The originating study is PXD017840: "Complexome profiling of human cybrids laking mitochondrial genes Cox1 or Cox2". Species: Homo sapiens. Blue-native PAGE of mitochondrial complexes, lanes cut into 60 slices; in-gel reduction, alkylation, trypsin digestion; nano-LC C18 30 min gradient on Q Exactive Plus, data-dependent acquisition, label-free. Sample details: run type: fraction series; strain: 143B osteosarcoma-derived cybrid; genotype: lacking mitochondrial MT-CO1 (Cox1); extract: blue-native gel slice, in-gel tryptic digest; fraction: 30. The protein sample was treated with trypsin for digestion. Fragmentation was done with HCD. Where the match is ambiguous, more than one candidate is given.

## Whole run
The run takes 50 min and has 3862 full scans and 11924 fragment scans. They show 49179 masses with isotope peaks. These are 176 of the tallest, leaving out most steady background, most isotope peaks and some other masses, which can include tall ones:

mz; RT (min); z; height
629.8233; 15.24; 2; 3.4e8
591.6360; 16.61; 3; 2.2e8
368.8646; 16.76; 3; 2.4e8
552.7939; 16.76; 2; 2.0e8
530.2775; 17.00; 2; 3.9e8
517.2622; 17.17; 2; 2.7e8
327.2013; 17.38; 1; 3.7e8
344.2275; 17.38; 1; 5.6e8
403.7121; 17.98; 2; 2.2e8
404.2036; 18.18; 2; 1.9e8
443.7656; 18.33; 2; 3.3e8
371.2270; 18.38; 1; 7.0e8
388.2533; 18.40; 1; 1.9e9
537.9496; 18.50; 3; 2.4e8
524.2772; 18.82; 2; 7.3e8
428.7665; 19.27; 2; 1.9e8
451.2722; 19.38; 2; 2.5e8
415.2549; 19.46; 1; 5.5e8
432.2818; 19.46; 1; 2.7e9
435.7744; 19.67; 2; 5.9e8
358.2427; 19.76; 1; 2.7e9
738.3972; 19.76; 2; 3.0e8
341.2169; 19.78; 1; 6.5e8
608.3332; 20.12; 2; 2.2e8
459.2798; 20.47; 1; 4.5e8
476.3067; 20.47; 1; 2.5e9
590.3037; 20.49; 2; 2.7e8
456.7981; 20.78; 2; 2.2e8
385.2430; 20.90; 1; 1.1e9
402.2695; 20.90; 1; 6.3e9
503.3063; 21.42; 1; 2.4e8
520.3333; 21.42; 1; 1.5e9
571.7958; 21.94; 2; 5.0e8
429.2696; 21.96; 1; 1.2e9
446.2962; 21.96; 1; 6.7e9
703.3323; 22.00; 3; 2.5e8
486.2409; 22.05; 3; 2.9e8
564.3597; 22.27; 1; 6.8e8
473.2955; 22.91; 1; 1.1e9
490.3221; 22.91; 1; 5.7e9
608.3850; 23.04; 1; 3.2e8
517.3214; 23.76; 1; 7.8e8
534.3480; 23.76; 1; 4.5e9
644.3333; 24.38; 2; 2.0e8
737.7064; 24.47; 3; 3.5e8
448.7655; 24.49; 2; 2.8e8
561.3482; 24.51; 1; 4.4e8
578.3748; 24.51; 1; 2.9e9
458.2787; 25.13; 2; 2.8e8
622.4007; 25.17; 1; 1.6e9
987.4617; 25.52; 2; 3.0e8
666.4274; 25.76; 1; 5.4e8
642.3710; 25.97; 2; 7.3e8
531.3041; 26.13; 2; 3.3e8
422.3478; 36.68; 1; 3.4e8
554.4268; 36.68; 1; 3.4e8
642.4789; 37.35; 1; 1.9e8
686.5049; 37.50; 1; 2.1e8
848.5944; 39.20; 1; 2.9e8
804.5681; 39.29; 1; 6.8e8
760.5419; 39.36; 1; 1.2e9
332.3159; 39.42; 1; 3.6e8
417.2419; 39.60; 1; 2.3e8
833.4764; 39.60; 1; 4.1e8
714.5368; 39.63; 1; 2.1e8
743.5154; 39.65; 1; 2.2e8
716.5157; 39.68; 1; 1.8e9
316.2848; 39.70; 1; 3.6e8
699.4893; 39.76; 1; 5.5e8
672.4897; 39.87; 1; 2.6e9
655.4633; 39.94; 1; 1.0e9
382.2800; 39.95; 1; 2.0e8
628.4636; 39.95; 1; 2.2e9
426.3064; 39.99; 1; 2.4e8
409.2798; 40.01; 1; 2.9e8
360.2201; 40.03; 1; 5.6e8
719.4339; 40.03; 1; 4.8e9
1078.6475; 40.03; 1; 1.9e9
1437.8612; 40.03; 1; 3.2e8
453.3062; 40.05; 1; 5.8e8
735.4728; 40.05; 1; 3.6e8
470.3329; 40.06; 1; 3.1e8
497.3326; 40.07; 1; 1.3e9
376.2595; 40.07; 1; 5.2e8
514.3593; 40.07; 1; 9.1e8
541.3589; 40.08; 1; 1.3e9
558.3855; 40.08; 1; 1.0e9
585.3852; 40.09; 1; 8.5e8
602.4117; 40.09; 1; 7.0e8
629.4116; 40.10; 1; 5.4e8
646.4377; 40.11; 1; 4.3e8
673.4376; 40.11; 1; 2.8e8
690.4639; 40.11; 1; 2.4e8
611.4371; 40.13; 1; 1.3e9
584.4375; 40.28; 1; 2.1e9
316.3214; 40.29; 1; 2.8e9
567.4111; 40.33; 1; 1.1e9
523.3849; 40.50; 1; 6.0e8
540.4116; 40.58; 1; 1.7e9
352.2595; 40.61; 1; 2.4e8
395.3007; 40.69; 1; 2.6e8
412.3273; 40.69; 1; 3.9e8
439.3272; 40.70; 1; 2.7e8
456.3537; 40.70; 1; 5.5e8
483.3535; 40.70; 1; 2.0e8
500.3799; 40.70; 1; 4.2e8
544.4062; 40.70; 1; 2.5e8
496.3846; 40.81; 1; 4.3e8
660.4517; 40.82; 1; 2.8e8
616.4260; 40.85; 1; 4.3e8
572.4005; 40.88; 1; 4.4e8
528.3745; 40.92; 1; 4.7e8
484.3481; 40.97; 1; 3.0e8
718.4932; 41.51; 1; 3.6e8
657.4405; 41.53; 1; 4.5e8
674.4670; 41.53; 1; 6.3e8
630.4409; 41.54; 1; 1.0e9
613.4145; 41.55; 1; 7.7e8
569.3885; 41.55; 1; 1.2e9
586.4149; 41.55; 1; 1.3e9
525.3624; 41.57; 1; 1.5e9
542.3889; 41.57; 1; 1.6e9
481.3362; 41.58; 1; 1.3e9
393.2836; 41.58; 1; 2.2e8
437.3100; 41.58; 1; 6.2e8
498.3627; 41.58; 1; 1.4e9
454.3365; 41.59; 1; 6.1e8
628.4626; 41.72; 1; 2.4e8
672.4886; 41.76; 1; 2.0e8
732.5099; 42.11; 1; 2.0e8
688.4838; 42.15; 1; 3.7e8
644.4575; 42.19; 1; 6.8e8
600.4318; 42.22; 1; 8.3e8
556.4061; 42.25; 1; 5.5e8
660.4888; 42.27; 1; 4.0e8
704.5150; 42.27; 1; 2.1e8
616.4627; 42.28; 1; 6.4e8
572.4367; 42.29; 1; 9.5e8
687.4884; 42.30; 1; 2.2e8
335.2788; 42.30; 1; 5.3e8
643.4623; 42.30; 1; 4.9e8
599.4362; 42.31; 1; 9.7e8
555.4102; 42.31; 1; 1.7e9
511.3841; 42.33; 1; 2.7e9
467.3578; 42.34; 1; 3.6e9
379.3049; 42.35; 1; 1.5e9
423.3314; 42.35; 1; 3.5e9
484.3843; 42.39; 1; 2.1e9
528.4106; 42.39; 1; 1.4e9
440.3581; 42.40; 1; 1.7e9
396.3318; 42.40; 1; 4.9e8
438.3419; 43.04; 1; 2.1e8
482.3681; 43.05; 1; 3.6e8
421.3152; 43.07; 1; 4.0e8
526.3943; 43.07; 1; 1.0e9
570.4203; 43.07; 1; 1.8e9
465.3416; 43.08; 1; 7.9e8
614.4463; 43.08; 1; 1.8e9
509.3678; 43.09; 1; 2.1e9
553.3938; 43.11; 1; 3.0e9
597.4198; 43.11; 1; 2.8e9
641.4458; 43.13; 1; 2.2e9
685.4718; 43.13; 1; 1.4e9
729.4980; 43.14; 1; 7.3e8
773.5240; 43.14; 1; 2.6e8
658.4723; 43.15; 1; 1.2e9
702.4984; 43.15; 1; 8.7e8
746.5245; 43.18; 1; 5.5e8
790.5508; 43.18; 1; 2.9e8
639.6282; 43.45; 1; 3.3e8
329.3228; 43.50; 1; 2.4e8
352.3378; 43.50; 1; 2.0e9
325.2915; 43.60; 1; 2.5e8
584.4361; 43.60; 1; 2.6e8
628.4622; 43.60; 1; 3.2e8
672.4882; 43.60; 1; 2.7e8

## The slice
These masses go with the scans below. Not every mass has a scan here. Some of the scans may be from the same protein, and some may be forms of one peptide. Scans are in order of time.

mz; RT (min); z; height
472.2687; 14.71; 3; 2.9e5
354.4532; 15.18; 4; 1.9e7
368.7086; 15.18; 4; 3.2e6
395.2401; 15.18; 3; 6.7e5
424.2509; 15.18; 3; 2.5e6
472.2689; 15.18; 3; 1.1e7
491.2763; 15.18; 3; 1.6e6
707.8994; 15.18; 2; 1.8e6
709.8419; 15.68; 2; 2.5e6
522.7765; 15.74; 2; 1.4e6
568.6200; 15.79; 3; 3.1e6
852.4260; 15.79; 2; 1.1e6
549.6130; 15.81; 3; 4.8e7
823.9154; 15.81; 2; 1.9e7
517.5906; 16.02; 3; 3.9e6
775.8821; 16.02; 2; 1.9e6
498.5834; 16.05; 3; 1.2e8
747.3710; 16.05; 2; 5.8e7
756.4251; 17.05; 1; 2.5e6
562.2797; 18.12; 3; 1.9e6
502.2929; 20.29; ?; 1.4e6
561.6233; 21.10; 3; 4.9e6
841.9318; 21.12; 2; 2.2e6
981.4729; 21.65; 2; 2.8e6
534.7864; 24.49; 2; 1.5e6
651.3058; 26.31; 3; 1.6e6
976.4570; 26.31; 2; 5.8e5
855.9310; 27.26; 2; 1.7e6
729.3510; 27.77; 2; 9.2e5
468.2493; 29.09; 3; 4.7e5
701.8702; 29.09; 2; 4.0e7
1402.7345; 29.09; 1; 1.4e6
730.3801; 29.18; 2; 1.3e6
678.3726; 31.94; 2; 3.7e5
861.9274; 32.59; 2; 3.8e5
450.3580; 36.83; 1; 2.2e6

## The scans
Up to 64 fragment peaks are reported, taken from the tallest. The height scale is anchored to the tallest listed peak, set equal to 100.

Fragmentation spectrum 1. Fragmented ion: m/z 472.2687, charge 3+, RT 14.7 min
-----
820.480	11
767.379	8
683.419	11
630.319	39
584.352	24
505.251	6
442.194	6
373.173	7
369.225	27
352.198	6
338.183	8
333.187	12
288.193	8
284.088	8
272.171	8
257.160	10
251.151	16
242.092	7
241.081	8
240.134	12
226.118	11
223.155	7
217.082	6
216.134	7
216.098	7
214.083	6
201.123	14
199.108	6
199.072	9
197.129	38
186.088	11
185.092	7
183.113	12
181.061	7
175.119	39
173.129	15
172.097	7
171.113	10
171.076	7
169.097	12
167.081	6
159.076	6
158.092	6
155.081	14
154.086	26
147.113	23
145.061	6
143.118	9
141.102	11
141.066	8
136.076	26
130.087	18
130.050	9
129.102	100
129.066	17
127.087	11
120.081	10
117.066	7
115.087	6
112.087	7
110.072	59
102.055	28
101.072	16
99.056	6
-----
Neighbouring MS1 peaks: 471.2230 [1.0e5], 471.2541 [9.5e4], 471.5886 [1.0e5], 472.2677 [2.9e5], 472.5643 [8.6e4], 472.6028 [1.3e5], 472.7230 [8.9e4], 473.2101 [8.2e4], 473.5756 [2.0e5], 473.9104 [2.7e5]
Annotated peaks: 175.119 y1, 272.171 y2, 369.225 y3, 584.352 y5, 683.419 y6, 820.480 y7, 145.061 b2, 158.092 y1-NH3, 352.198 y3-NH3, 214.083 b3-H2O, 117.066 a2, 338.183 internal-SLH, 110.072 immonium H, 112.087 immonium R-NH3
Best match: GSSLHLHVSKPPR
Estimated probability: 99%

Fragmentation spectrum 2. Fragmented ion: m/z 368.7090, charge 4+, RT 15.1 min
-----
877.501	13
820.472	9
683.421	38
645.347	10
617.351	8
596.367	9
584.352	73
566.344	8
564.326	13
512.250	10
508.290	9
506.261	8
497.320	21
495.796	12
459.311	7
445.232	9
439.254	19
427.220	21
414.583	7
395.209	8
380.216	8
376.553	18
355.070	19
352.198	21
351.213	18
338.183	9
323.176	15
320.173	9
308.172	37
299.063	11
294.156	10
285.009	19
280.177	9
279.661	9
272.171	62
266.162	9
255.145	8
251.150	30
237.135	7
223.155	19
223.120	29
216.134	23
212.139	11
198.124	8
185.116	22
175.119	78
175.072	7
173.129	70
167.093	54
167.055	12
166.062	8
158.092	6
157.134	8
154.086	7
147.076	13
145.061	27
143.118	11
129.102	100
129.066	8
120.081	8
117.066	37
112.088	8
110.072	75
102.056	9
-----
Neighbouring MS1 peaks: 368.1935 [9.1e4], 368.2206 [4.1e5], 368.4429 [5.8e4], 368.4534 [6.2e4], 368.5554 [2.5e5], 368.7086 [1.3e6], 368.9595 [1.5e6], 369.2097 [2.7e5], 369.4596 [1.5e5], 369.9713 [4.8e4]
Annotated peaks: no assignments
Best match: unknown

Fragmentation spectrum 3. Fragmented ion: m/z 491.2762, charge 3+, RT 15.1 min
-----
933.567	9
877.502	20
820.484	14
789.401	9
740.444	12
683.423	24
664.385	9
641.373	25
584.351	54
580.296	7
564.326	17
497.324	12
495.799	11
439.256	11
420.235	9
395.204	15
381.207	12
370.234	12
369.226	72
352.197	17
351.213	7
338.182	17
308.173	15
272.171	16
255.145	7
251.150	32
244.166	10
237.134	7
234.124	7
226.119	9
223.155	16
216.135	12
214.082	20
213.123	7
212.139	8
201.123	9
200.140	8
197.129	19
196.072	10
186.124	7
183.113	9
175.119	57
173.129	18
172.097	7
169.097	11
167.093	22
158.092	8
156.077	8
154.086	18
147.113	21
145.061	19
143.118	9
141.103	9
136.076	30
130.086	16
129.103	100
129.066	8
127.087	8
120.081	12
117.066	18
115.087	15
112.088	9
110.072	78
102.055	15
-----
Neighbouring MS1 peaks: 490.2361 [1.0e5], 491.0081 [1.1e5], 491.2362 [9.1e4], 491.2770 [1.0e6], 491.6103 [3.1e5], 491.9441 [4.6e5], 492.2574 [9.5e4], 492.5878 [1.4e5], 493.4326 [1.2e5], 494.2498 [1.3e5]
Relative to scan 1, this peptide measures about 57.02 Da heavier. The peaks in common include scan 1's b2, y1, y2, y3, y5 and y6. Shifted by that mass: that scan's y7 to 877.502.
Annotated peaks: 175.119 y1, 272.171 y2, 369.226 y3, 497.324 y4, 584.351 y5, 683.423 y6, 877.502 y7, 439.256 y7^2, 495.799 y8^2, 564.326 y9^2, 664.385 y11^2, 145.061 b2, 789.401 b7, 395.204 b7^2, 158.092 y1-NH3, 255.145 y2-NH3, 351.213 y3-H2O, 352.197 y3-NH3, 214.082 b3-H2O, 117.066 a2, 173.129 internal-SL-CO, 183.113 internal-SL-H2O, 201.123 internal-SL, 216.135 internal-SK, 223.155 internal-LH-CO, 251.150 internal-LH, 308.173 internal-LH(+57.02), 338.182 internal-SLH, 110.072 immonium H, 112.088 immonium R-NH3
Best match: GSSLHLH(+57.02)VSKPPR
Estimated probability: 70%
Lower-ranked matches: GSSLH(+57.02)LHVSKPPR (prob. 5%); none of these (prob. 25%)

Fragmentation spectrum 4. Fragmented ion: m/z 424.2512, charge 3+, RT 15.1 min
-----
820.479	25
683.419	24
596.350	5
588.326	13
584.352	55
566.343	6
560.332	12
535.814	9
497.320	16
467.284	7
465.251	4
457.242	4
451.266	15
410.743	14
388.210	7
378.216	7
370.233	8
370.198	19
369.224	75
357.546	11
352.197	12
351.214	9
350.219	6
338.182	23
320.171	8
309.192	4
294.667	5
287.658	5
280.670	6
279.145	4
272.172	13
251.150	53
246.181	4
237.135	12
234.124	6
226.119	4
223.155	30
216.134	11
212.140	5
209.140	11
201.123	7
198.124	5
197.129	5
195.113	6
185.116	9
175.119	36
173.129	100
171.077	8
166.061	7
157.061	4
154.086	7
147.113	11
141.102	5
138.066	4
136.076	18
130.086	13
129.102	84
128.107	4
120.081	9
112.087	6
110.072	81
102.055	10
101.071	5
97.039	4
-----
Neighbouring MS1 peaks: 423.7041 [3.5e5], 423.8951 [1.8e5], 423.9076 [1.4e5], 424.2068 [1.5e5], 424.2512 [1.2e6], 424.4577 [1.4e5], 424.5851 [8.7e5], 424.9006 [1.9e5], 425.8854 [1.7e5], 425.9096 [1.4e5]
Against scan 1, this peptide measures about 144.05 Da lighter. Recurring here: scan 1's y1, y2, y3, y5, y6 and y7.
Annotated peaks: 175.119 y1, 272.172 y2, 369.224 y3, 185.116 y3^2, 497.320 y4, 584.352 y5, 683.419 y6, 820.479 y7, 410.743 y7^2, 467.284 y8^2, 535.814 y9^2, 357.546 y9^3, 201.123 b2, 338.182 b3, 451.266 b4, 588.326 b5, 294.667 b5^2, 351.214 y3-H2O, 352.197 y3-NH3, 566.343 y5-H2O, 320.171 b3-H2O, 173.129 a2, 560.332 a5, 195.113 internal-PP, 198.124 internal-SK-H2O, 209.140 internal-HV-CO, 216.134 internal-SK, 223.155 internal-LH-CO, 237.135 internal-HV, 251.150 internal-LH, 350.219 internal-LHV, 388.210 internal-HLH, 110.072 immonium H, 112.087 immonium R-NH3
Best match: SLHLHVSKPPR
Estimated probability: 99%

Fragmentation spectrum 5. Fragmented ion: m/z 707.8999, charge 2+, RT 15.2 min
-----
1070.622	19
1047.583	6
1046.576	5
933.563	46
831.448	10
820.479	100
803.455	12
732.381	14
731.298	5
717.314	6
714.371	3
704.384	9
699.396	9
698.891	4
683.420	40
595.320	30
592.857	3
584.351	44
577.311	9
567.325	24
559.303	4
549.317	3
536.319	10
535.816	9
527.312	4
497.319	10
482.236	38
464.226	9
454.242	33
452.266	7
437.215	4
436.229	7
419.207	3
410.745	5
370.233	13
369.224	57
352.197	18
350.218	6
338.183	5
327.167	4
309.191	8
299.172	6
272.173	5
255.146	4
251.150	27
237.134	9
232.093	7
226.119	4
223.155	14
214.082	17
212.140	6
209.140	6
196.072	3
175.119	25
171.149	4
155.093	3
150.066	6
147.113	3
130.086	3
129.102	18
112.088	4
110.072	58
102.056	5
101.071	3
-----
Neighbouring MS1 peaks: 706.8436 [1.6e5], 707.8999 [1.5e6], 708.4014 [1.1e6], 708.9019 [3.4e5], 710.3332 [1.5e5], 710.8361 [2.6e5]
Same neutral mass as scan 1, at another charge and at about the same time. Shared peaks include that scan's y1, y2, y3, y5, y6 and y7.
Annotated peaks: 175.119 y1, 272.173 y2, 369.224 y3, 497.319 y4, 584.351 y5, 683.420 y6, 820.479 y7, 410.745 y7^2, 933.563 y8, 1070.622 y9, 535.816 y9^2, 232.093 b3, 482.236 b5, 595.320 b6, 732.381 b7, 831.448 b8, 1046.576 b10, 255.146 y2-NH3, 352.197 y3-NH3, 567.325 y5-NH3, 803.455 y7-NH3, 214.082 b3-H2O, 327.167 b4-H2O, 464.226 b5-H2O, 577.311 b6-H2O, 714.371 b7-H2O, 454.242 a5, 704.384 a7, 698.891 prec-H2O^2, 209.140 internal-HV-CO, 223.155 internal-LH-CO, 237.134 internal-HV, 251.150 internal-LH, 338.183 internal-SLH, 350.218 internal-LHV, 110.072 immonium H, 112.088 immonium R-NH3, 536.319 y9^2+i, 1047.583 b10+i
Best match: GSSLHLHVSKPPR
Estimated probability: 99%

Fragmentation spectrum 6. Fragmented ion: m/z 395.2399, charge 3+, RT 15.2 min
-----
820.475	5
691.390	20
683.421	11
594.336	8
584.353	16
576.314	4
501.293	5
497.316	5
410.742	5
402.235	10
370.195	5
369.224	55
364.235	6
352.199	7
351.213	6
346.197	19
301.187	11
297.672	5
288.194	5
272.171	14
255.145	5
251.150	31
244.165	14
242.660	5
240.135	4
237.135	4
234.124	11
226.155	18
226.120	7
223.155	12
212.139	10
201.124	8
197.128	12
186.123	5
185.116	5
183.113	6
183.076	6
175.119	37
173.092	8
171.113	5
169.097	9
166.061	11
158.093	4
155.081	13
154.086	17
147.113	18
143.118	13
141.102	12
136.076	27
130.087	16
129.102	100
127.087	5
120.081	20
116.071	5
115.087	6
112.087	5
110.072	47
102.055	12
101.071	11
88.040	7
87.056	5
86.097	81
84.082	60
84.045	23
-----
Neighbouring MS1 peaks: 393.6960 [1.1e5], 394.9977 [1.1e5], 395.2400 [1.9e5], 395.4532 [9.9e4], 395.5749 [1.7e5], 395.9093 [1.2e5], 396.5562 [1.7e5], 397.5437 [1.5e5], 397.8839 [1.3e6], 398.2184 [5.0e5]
Against scan 4, this peptide measures about 87.03 Da lighter. The two peak together, so the shorter may have broken off the longer in the ion source. Shared peaks include that scan's y2, y3, y3^2, y4, y5, y6, y7 and y7^2. Moved by the same mass: scan 4's b3 to 251.150 (b2 here), b4 to 364.235 (b3 here), b5 to 501.293 (b4 here).
Annotated peaks: 175.119 y1, 272.171 y2, 369.224 y3, 185.116 y3^2, 497.316 y4, 584.353 y5, 683.421 y6, 820.475 y7, 410.742 y7^2, 251.150 b2, 364.235 b3, 501.293 b4, 158.093 y1-NH3, 255.145 y2-NH3, 351.213 y3-H2O, 352.199 y3-NH3, 223.155 a2, 84.082 immonium K-NH3, 86.097 immonium L/I, 110.072 immonium H, 112.087 immonium R-NH3
Best match: LHLHVSKPPR
Estimated probability: 99%

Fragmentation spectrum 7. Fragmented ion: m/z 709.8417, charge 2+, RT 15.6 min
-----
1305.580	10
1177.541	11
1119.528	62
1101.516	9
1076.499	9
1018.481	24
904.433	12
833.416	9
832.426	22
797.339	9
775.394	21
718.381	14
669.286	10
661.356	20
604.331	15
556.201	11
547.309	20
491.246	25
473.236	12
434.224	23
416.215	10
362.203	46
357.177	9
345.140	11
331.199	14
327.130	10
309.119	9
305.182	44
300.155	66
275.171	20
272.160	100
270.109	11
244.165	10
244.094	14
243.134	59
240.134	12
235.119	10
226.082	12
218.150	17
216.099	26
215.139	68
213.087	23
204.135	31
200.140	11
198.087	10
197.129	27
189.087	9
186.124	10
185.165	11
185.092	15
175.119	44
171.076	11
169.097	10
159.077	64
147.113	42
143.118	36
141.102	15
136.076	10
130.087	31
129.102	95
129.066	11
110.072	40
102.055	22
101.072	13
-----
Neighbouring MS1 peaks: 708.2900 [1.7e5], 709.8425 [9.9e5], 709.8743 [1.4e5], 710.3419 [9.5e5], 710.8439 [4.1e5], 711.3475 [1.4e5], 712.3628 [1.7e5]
Annotated peaks: 147.113 y1, 218.150 y2, 305.182 y3, 434.224 y4, 547.309 y5, 661.356 y6, 775.394 y7, 904.433 y8, 1018.481 y9, 1119.528 y10, 1305.580 y11, 300.155 b2, 129.102 y1-H2O, 130.087 y1-NH3, 200.140 y2-H2O, 416.215 y4-H2O, 1101.516 y10-H2O, 272.160 a2, 327.130 internal-TNE-H2O, 345.140 internal-TNE, 357.177 internal-NLE, 102.055 immonium E
Best match: IE(+57.02)TNENNLESAK
Estimated probability: 60%
Lower-ranked matches: (+57.02)-IETNENNLESAK (prob. 15%); none of these (prob. 25%)

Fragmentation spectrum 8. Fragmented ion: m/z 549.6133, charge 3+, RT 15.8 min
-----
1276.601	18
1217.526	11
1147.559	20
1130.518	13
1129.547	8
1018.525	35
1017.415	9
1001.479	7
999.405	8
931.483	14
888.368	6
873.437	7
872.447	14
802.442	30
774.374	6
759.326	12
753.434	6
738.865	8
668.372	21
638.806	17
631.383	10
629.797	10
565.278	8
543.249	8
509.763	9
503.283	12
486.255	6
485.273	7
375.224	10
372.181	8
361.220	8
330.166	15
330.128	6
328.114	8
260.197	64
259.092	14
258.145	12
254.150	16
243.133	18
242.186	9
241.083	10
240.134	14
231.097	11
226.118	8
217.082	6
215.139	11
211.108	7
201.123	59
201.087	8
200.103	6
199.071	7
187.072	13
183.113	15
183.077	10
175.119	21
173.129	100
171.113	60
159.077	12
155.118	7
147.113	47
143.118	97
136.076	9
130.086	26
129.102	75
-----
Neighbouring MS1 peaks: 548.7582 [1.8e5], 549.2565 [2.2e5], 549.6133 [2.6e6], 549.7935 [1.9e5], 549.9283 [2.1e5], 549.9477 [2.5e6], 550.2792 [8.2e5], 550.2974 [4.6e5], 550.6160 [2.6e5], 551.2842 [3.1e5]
Annotated peaks: 147.113 y1, 260.197 y2, 375.224 y3, 503.283 y4, 631.383 y5, 802.442 y7, 931.483 y8, 1018.525 y9, 509.763 y9^2, 1147.559 y10, 1276.601 y11, 638.806 y11^2, 738.865 y13^2, 171.113 b2, 258.145 b3, 129.102 y1-H2O, 130.086 y1-NH3, 242.186 y2-H2O, 485.273 y4-H2O, 486.255 y4-NH3, 1129.547 y10-H2O, 565.278 y10-H2O^2, 629.797 y11-H2O^2, 240.134 b3-H2O, 143.118 a2, 159.077 internal-AS, 173.129 internal-SL-CO, 183.113 internal-SL-H2O, 187.072 internal-EG, 199.071 internal-ES-H2O, 201.123 internal-SL, 215.139 internal-LE-CO, 217.082 internal-ES, 231.097 internal-EE-CO, 241.083 internal-EE-H2O, 243.133 internal-LE, 259.092 internal-EE, 330.166 internal-SLE
Best match: VASLEESEGNKQDLK
Estimated probability: 99%

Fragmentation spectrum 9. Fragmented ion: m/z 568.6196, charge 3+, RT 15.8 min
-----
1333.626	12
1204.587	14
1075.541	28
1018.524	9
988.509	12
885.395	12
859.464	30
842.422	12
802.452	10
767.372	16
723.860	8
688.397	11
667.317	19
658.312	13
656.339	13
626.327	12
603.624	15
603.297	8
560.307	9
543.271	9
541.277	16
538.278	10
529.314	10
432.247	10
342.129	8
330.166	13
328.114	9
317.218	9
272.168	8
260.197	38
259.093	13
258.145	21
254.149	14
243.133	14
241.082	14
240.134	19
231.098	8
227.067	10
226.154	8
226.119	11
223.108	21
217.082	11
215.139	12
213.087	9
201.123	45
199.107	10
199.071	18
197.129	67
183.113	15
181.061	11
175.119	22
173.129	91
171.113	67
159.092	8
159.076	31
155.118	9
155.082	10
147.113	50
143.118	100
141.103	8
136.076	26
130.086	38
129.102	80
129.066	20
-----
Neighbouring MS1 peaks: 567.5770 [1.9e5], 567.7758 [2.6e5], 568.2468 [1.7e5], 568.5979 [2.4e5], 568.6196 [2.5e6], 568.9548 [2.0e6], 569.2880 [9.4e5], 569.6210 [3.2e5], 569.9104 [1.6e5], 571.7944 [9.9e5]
Relative to scan 8, the neutral mass is about 57.02 Da heavier. Shared peaks include that scan's b2, b3, y1 and y2. Moved by the same mass: that scan's y3 to 432.247, y4 to 560.307, y5 to 688.397, y7 to 859.464, y8 to 988.509.
Annotated peaks: 147.113 y1, 260.197 y2, 432.247 y3, 560.307 y4, 688.397 y5, 802.452 y6, 859.464 y7, 988.509 y8, 1075.541 y9, 538.278 y9^2, 1204.587 y10, 1333.626 y11, 667.317 y11^2, 723.860 y12^2, 767.372 y13^2, 171.113 b2, 258.145 b3, 129.102 y1-H2O, 130.086 y1-NH3, 543.271 y4-NH3, 658.312 y11-H2O^2, 240.134 b3-H2O, 143.118 a2, 159.076 internal-AS, 173.129 internal-SL-CO, 183.113 internal-SL-H2O, 199.071 internal-ES-H2O, 201.123 internal-SL, 215.139 internal-LE-CO, 217.082 internal-ES, 231.098 internal-EE-CO, 241.082 internal-EE-H2O, 243.133 internal-LE, 259.093 internal-EE, 330.166 internal-SLE
Best match: VASLEESEGNKQD(+57.02)LK
Estimated probability: 75%
Lower-ranked matches: none of these (prob. 25%)

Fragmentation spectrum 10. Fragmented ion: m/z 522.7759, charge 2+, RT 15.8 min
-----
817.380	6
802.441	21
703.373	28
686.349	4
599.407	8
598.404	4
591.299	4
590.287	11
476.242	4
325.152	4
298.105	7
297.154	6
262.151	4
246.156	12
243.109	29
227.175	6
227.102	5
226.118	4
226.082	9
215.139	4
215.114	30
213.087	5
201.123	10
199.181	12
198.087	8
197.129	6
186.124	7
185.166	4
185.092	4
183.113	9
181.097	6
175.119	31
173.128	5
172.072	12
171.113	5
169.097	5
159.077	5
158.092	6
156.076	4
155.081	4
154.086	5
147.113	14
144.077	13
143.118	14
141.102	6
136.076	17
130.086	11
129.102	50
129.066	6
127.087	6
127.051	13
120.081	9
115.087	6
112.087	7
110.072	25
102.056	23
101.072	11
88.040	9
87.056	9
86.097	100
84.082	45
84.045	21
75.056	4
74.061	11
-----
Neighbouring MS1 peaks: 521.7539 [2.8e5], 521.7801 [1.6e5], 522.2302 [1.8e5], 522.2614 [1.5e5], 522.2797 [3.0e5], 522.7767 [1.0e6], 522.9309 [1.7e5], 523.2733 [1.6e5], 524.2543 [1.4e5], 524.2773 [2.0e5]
Annotated peaks: 175.119 y1, 246.156 y2, 476.242 y4, 590.287 y5, 703.373 y6, 802.441 y7, 172.072 b1, 243.109 b2, 158.092 y1-NH3, 686.349 y6-NH3, 226.082 b2-NH3, 325.152 b3-NH3, 144.077 a1, 215.114 a2, 74.061 immonium T, 84.045 immonium E-H2O, 86.097 immonium L/I, 87.056 immonium N, 102.056 immonium E, 112.087 immonium R-NH3
Best match: (+57.02)-NAVLNTEAR
Estimated probability: 85%
Lower-ranked matches: none of these (prob. 15%)

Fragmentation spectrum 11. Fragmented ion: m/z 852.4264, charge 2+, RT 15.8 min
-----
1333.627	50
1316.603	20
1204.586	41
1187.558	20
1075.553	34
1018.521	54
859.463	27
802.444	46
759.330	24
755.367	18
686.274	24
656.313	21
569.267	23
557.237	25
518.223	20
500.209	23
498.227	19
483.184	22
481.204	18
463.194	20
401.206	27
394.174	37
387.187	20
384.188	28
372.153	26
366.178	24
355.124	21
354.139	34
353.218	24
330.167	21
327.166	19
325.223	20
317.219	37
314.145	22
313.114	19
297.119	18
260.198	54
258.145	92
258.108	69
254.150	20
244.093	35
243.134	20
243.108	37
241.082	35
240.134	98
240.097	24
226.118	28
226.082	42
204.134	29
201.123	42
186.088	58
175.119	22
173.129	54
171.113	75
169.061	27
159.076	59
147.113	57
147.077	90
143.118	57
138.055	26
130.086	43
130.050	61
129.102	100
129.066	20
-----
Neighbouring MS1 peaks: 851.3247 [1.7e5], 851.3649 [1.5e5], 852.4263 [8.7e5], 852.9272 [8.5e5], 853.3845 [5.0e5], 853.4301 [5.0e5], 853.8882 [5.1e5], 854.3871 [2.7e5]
Against scan 8, this peptide measures about 57.02 Da heavier. Shared peaks include that scan's b2, b3, y1, y2, y7 and y9. Moved by the same mass: that scan's y10 to 1204.586, y11 to 1333.627.
Annotated peaks: 147.113 y1, 260.198 y2, 802.444 y7, 1018.521 y9, 1204.586 y10, 1333.627 y11, 171.113 b2, 258.145 b3, 129.102 y1-H2O, 130.086 y1-NH3, 1187.558 y10-NH3, 1316.603 y11-NH3, 240.134 b3-H2O, 353.218 b4-H2O, 656.313 b12-H2O^2, 143.118 a2, 330.167 internal-SLE, 401.206 internal-ASLE
Best match: VASLEE(+57.02)SEGNKQDLK
Estimated probability: 65%
Lower-ranked matches: none of these (prob. 35%)

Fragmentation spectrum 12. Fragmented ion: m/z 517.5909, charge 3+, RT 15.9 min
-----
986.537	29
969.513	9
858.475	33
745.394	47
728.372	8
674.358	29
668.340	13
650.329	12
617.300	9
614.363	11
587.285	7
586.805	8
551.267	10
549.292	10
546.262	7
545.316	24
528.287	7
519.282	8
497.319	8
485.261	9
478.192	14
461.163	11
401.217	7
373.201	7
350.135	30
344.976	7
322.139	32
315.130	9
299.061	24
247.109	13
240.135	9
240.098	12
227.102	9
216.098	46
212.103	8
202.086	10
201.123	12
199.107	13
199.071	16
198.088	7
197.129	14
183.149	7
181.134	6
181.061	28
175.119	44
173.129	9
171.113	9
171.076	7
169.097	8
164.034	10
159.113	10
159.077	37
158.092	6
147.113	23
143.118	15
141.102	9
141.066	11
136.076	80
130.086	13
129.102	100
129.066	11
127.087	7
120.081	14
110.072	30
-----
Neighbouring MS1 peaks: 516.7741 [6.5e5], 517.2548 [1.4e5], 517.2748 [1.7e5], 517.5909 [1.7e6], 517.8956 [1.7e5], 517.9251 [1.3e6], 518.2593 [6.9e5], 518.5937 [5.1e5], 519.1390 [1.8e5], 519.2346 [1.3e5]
Annotated peaks: 147.113 y1, 545.316 y4, 674.358 y5, 745.394 y6, 373.201 y6^2, 858.475 y7, 986.537 y8, 586.805 y9^2, 668.340 y10^2, 216.098 b2, 129.102 y1-H2O, 130.086 y1-NH3, 528.287 y4-NH3, 728.372 y6-NH3, 969.513 y8-NH3, 485.261 y8-NH3^2, 198.088 b2-H2O, 199.071 b2-NH3, 478.192 internal-QYE(+57.02), 136.076 immonium Y
Best match: SQYE(+57.02)QLAEQNRK
Estimated probability: 90%

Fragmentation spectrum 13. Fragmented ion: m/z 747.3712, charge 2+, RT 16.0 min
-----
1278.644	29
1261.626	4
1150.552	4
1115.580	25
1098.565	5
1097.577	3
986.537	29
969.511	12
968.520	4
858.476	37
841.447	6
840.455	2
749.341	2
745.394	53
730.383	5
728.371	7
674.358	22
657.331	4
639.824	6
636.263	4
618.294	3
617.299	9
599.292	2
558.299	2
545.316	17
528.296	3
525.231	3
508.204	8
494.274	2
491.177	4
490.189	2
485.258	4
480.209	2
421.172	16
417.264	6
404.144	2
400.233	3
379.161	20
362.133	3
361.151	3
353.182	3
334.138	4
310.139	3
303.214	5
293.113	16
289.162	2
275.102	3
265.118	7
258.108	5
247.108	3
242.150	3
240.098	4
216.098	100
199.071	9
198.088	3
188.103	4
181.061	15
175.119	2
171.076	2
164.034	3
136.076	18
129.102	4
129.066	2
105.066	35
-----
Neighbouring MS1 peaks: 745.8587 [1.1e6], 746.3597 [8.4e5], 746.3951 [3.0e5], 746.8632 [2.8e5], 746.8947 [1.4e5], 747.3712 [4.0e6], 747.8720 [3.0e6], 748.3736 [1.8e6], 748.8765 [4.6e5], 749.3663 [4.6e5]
Compared with scan 12, the neutral mass is about 57.02 Da lighter. Shared peaks include scan 12's b2, y4, y5, y6, y7 and y8. Shifted by that mass, divided by the ion's charge: that scan's y9^2 to 558.299, y10^2 to 639.824.
Annotated peaks: 303.214 y2, 545.316 y4, 674.358 y5, 745.394 y6, 858.476 y7, 986.537 y8, 1115.580 y9, 558.299 y9^2, 1278.644 y10, 639.824 y10^2, 216.098 b2, 379.161 b3, 508.204 b4, 636.263 b5, 749.341 b6, 129.102 y1-H2O, 400.233 y3-NH3, 657.331 y5-NH3, 728.371 y6-NH3, 841.447 y7-NH3, 968.520 y8-H2O, 969.511 y8-NH3, 485.258 y8-NH3^2, 1097.577 y9-H2O, 1261.626 y10-NH3, 198.088 b2-H2O, 199.071 b2-NH3, 361.151 b3-H2O, 362.133 b3-NH3, 490.189 b4-H2O, 491.177 b4-NH3, 188.103 a2, 480.209 a4, 240.098 internal-EQ-H2O, 242.150 internal-QL, 258.108 internal-EQ, 265.118 internal-YE-CO, 275.102 internal-YE-H2O, 293.113 internal-YE, 421.172 internal-QYE, 136.076 immonium Y
Best match: SQYEQLAEQNRK
Estimated probability: 99%

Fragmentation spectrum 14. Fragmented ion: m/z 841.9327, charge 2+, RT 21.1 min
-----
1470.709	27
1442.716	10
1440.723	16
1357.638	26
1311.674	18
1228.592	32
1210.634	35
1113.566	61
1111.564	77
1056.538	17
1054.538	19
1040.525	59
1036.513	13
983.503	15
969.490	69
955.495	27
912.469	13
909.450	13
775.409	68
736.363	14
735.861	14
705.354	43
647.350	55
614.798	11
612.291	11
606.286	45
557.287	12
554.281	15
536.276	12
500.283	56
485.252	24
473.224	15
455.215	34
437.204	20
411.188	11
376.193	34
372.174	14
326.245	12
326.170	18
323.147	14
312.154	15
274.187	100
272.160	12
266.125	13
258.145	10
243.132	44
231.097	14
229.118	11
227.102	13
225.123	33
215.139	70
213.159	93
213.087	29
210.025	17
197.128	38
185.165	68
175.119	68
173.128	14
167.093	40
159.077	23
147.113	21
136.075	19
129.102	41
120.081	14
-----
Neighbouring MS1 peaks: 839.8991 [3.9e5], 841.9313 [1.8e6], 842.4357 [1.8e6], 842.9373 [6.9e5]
Annotated peaks: 175.119 y1, 274.187 y2, 500.283 y4, 647.350 y5, 775.409 y6, 969.490 y7, 485.252 y7^2, 1040.525 y8, 1111.564 y9, 1210.634 y10, 1311.674 y11, 1440.723 y12, 243.132 b2, 372.174 b3, 473.224 b4, 1036.513 b9, 225.123 b2-H2O, 455.215 b4-H2O, 554.281 b5-H2O, 215.139 a2, 213.087 internal-ET-H2O, 227.102 internal-PE, 229.118 internal-EV, 231.097 internal-ET, 266.125 internal-AH(+57.02), 272.160 internal-TVA, 323.147 internal-H(+57.02)Q, 326.170 internal-PEV, 120.081 immonium F
Best match: ELETVAAH(+57.02)QFPEVR
Estimated probability: 90%

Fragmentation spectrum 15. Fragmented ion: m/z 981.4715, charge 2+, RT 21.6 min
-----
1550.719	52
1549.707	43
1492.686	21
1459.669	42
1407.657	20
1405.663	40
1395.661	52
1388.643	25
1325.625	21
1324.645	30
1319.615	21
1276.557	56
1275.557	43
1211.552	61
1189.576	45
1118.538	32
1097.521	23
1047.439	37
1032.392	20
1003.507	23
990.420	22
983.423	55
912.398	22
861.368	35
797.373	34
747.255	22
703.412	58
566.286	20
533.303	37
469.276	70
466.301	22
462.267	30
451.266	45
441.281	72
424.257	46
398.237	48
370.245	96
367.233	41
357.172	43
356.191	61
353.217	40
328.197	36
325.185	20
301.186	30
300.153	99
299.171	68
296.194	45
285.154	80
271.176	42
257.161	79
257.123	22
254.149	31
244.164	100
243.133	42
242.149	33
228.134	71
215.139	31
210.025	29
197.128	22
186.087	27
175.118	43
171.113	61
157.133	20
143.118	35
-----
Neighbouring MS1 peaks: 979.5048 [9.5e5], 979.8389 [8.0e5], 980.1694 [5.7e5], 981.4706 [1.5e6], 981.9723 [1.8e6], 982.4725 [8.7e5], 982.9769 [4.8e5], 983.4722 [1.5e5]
Annotated peaks: 175.118 y1, 462.267 y4, 533.303 y5, 703.412 y7, 1003.507 y9, 1118.538 y10, 1189.576 y11, 1405.663 y13, 1492.686 y14, 1549.707 y15, 243.133 b2, 300.153 b3, 257.161 y2-NH3, 1388.643 y13-NH3, 215.139 a2, 228.134 internal-GLG, 242.149 internal-GLA, 1550.719 y15+i
Best match: LEGLGSSEADQD(+57.02)GLASTVR
Estimated probability: 70%
Lower-ranked matches: none of these (prob. 30%)

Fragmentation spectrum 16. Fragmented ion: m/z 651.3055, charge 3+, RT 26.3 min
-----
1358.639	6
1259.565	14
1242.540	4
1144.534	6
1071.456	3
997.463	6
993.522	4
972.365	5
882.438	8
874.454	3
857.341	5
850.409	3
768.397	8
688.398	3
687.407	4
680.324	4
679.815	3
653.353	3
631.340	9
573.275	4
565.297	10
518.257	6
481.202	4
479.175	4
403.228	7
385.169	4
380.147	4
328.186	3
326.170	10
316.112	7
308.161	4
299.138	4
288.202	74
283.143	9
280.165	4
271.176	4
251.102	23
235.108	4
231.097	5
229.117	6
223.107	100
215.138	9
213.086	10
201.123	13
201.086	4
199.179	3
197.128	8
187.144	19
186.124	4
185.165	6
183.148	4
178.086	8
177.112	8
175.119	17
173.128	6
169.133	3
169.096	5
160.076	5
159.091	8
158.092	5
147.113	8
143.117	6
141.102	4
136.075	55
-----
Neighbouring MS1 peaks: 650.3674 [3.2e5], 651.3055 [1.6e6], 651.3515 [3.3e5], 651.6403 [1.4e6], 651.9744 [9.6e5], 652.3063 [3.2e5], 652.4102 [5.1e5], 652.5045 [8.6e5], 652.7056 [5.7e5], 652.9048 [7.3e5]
Annotated peaks: 175.119 y1, 288.202 y2, 403.228 y3, 518.257 y4, 631.340 y5, 768.397 y6, 882.438 y7, 997.463 y8, 1144.534 y9, 1259.565 y10, 1358.639 y11, 679.815 y11^2, 251.102 b2, 380.147 b3, 158.092 y1-NH3, 271.176 y2-NH3, 1242.540 y10-NH3, 223.107 a2, 187.144 internal-TL-CO, 197.128 internal-TL-H2O, 201.123 internal-LD-CO, 213.086 internal-ET-H2O, 215.138 internal-TL, 229.117 internal-LD, 231.097 internal-ET, 328.186 internal-LVD, 481.202 internal-HLDD, 136.075 immonium Y
Best match: SYETLVDFDNHLDDIR
Estimated probability: 99%

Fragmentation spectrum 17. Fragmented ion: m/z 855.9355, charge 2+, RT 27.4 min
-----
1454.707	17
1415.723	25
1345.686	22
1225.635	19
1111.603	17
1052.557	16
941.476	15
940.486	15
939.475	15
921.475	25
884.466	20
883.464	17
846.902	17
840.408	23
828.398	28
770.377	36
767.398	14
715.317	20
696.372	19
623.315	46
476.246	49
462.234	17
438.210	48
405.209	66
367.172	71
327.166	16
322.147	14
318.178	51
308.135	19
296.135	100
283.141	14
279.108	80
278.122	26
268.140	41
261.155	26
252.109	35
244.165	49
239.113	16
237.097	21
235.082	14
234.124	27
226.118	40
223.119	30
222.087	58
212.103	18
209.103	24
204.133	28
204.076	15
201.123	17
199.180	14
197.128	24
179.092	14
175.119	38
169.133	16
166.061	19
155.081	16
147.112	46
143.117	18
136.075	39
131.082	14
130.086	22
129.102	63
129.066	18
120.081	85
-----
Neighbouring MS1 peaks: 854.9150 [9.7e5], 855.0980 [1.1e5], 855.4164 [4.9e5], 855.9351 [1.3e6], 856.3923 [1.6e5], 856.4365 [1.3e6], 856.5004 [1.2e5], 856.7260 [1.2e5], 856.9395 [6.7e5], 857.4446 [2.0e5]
Annotated peaks: 147.112 y1, 204.133 y2, 261.155 y3, 318.178 y4, 405.209 y5, 476.246 y6, 623.315 y7, 770.377 y8, 883.464 y9, 1415.723 y14, 296.135 b2, 367.172 b3, 438.210 b4, 715.317 b6, 828.398 b7, 941.476 b8, 129.102 y1-H2O, 130.086 y1-NH3, 278.122 b2-H2O, 462.234 b8-H2O^2, 268.140 a2, 120.081 immonium F, 136.075 immonium Y
Best match: TH(+57.02)AAYNLLFFASGGGK
Estimated probability: 50%
Lower-ranked matches: (+57.02)-THAAYNLLFFASGGGK (prob. 25%); none of these (prob. 25%)

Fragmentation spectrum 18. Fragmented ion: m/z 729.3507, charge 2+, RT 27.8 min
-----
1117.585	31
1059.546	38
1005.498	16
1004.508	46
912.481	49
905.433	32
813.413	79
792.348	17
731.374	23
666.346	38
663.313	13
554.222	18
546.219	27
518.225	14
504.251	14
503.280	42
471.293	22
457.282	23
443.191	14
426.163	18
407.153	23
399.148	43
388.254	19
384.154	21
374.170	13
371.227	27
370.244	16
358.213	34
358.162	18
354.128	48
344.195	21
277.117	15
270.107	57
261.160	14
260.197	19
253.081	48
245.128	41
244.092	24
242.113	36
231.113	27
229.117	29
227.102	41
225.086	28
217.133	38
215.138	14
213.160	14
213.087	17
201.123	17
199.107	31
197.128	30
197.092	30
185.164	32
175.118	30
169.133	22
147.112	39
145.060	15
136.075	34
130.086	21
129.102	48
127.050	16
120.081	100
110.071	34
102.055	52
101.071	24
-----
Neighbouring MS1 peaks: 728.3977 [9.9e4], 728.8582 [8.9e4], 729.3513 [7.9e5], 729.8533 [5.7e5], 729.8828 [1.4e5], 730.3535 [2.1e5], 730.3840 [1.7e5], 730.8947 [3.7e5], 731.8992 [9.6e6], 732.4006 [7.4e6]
Annotated peaks: 147.112 y1, 260.197 y2, 388.254 y3, 503.280 y4, 666.346 y5, 813.413 y6, 912.481 y7, 1059.546 y8, 270.107 b2, 399.148 b3, 546.219 b4, 792.348 b6, 129.102 y1-H2O, 130.086 y1-NH3, 370.244 y3-H2O, 371.227 y3-NH3, 145.060 a1, 242.113 a2, 518.225 a4, 374.170 internal-PEF, 407.153 internal-YDQ, 426.163 internal-FYD, 554.222 internal-FYDQ, 101.071 immonium Q, 102.055 immonium E, 120.081 immonium F, 136.075 immonium Y
Best match: (+57.02)-DPEFVFYDQLK
Estimated probability: 50%
Lower-ranked matches: D(+57.02)PEFVFYDQLK (prob. 15%); DPE(+57.02)FVFYDQLK (prob. 5%); none of these (prob. 30%)

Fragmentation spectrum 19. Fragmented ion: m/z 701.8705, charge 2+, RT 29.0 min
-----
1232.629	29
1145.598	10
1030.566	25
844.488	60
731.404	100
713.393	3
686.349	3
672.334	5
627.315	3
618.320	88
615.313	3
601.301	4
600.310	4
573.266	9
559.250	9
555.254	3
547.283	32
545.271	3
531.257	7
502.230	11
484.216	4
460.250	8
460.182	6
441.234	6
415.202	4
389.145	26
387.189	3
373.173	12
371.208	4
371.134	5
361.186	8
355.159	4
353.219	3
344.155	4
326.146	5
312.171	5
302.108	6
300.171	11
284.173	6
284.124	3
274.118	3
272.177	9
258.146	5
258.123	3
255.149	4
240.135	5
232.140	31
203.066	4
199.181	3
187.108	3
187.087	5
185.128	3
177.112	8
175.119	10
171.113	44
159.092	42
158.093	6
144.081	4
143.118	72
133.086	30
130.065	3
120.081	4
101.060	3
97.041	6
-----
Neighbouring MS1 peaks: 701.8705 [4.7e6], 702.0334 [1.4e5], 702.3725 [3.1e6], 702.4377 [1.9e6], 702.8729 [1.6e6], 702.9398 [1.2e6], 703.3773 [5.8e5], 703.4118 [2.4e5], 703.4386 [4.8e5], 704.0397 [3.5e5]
Annotated peaks: 175.119 y1, 232.140 y2, 361.186 y3, 460.250 y4, 547.283 y5, 618.320 y6, 731.404 y7, 844.488 y8, 1030.566 y9, 1145.598 y10, 1232.629 y11, 171.113 b2, 258.146 b3, 373.173 b4, 559.250 b5, 672.334 b6, 158.093 y1-NH3, 344.155 y3-NH3, 600.310 y6-H2O, 713.393 y7-H2O, 240.135 b3-H2O, 355.159 b4-H2O, 143.118 a2, 531.257 a5, 185.128 internal-IA, 187.108 internal-VS, 203.066 internal-SD, 272.177 internal-WL-CO, 300.171 internal-WL, 371.134 internal-SDW-H2O, 387.189 internal-ASVE, 389.145 internal-SDW, 502.230 internal-SDWL, 159.092 immonium W
Best match: AVSDWLIASVEGR
Estimated probability: 99%

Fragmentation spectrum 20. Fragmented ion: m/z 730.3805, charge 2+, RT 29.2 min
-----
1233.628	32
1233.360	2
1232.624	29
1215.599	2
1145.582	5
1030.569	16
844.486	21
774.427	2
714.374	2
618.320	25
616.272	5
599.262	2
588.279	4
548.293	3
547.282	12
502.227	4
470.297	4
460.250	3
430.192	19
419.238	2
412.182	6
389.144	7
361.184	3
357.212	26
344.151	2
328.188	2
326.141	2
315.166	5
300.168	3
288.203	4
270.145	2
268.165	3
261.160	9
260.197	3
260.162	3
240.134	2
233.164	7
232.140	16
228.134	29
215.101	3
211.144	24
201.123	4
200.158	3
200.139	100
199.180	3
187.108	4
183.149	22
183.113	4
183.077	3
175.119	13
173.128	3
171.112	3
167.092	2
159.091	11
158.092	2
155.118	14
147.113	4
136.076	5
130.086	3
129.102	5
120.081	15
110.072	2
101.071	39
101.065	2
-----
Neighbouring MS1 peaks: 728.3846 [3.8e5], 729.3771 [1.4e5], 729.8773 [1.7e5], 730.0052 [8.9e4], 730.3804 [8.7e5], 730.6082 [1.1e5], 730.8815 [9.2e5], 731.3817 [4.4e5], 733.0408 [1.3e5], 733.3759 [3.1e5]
Relative to scan 19, the neutral mass is about 57.02 Da heavier. Recurring here: scan 19's y2, y3, y4, y5, y6, y8, y9 and y11. Moved by the same mass: scan 19's b2 to 228.134, b3 to 315.166, b4 to 430.192, b5 to 616.272.
Annotated peaks: 175.119 y1, 232.140 y2, 361.184 y3, 460.250 y4, 547.282 y5, 618.320 y6, 844.486 y8, 1030.569 y9, 1232.624 y11, 228.134 b2, 315.166 b3, 430.192 b4, 616.272 b5, 158.092 y1-NH3, 714.374 y7-NH3, 1215.599 y11-NH3, 412.182 b4-H2O, 101.071 a1, 200.139 a2, 588.279 a5, 187.108 internal-VS, 300.168 internal-WL, 389.144 internal-SDW, 502.227 internal-SDWL, 159.091 immonium W, 1233.628 y11+i
Best match: (+57.02)-AVSDWLIASVEGR
Estimated probability: 70%
Lower-ranked matches: none of these (prob. 30%)

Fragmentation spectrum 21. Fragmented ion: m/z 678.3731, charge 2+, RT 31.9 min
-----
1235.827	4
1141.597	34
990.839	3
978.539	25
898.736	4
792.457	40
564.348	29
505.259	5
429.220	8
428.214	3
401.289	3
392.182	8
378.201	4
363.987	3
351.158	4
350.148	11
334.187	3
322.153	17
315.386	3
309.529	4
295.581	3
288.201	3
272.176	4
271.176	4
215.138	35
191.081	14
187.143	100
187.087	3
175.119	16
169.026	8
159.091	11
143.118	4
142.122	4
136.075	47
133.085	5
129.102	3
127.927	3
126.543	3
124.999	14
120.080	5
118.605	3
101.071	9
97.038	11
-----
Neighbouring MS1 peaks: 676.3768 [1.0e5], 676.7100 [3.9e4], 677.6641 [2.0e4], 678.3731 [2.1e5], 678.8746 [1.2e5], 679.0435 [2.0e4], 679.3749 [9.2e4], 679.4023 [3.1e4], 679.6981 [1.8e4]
Annotated peaks: 175.119 y1, 288.201 y2, 401.289 y3, 564.348 y4, 792.457 y6, 978.539 y7, 1141.597 y8, 215.138 b2, 378.201 b3, 271.176 y2-NH3, 187.143 a2, 322.153 internal-YW-CO, 350.148 internal-YW, 392.182 internal-IDY, 136.075 immonium Y, 159.091 immonium W
Best match: TIYWIDYIIR
Estimated probability: 99%

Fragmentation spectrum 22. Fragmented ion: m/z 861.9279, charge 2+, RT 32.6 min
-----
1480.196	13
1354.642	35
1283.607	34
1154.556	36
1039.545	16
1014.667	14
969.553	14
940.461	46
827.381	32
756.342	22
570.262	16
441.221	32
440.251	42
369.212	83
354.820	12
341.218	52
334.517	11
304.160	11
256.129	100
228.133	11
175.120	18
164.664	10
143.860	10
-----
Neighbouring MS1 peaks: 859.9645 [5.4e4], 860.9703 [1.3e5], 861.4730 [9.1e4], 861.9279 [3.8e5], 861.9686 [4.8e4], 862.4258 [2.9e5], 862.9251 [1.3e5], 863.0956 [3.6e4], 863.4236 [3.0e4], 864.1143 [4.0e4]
Annotated peaks: 175.120 y1, 304.160 y2, 441.221 y3, 570.262 y4, 756.342 y5, 827.381 y6, 940.461 y7, 1039.545 y8, 1154.556 y9, 1283.607 y10, 1354.642 y11, 256.129 b2, 369.212 b3, 440.251 b4, 228.133 a2, 341.218 a3
Best match: (+27.99)-INLAEDVLAWEHER
Estimated probability: 90%

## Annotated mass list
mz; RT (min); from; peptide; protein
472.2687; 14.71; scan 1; GSSLHLHVSKPPR; NCLN
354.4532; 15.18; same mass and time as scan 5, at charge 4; GSSLHLHVSKPPR; NCLN
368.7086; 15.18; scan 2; unassigned; -
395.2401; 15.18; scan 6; LHLHVSKPPR; NCLN
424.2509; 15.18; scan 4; SLHLHVSKPPR; NCLN
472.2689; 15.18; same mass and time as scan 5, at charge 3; GSSLHLHVSKPPR; NCLN
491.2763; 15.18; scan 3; GSSLHLH(+57.02)VSKPPR (uncertain); NCLN, if the peptide is right
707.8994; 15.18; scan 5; GSSLHLHVSKPPR; NCLN
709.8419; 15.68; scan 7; IE(+57.02)TNENNLESAK (uncertain); CKAP4, if the peptide is right
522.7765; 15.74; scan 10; (+57.02)-NAVLNTEAR; NCLN
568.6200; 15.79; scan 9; VASLEESEGNKQD(+57.02)LK (uncertain); CKAP4, if the peptide is right
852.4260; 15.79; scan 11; VASLEE(+57.02)SEGNKQDLK (uncertain); CKAP4, if the peptide is right
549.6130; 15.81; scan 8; VASLEESEGNKQDLK; CKAP4
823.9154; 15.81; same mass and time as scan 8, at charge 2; VASLEESEGNKQDLK; CKAP4
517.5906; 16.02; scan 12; SQYE(+57.02)QLAEQNRK; KRT10 (or a close relative), a contaminant
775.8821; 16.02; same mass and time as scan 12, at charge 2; SQYE(+57.02)QLAEQNRK; KRT10 (or a close relative), a contaminant
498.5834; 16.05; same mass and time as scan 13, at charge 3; SQYEQLAEQNRK; KRT10 (or a close relative), a contaminant
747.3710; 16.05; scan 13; SQYEQLAEQNRK; KRT10 (or a close relative), a contaminant
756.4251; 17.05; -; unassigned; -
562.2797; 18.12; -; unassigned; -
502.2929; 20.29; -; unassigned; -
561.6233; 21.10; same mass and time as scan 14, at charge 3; ELETVAAH(+57.02)QFPEVR; NCLN
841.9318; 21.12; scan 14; ELETVAAH(+57.02)QFPEVR; NCLN
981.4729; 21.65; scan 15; LEGLGSSEADQD(+57.02)GLASTVR (uncertain); CKAP4, if the peptide is right
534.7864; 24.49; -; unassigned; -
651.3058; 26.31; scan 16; SYETLVDFDNHLDDIR; EMC8
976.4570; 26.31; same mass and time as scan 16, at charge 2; SYETLVDFDNHLDDIR; EMC8
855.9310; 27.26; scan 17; TH(+57.02)AAYNLLFFASGGGK (only a guess); NCLN, if the peptide is right
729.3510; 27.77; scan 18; (+57.02)-DPEFVFYDQLK (only a guess); NCLN, if the peptide is right
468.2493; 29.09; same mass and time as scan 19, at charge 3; AVSDWLIASVEGR; NCLN
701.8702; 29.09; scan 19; AVSDWLIASVEGR; NCLN
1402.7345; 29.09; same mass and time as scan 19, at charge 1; AVSDWLIASVEGR; NCLN
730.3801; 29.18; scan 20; (+57.02)-AVSDWLIASVEGR (uncertain); NCLN, if the peptide is right
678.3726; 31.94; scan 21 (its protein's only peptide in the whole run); TIYWIDYIIR; UGT8 (rests on one peptide)
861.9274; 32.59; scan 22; (+27.99)-INLAEDVLAWEHER; NCLN
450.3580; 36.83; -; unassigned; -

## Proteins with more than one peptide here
- Scans 1, 4, 5, 6, 10, 14, 19 and 22: 7 peptides of BOS complex subunit NCLN (NCLN, Q969V3). These scans cover residues 65-73, 195-207, 317-329, 340-353 and 361-374 of its 563 residues. Scans 3, 17, 18 and 20 may belong here too.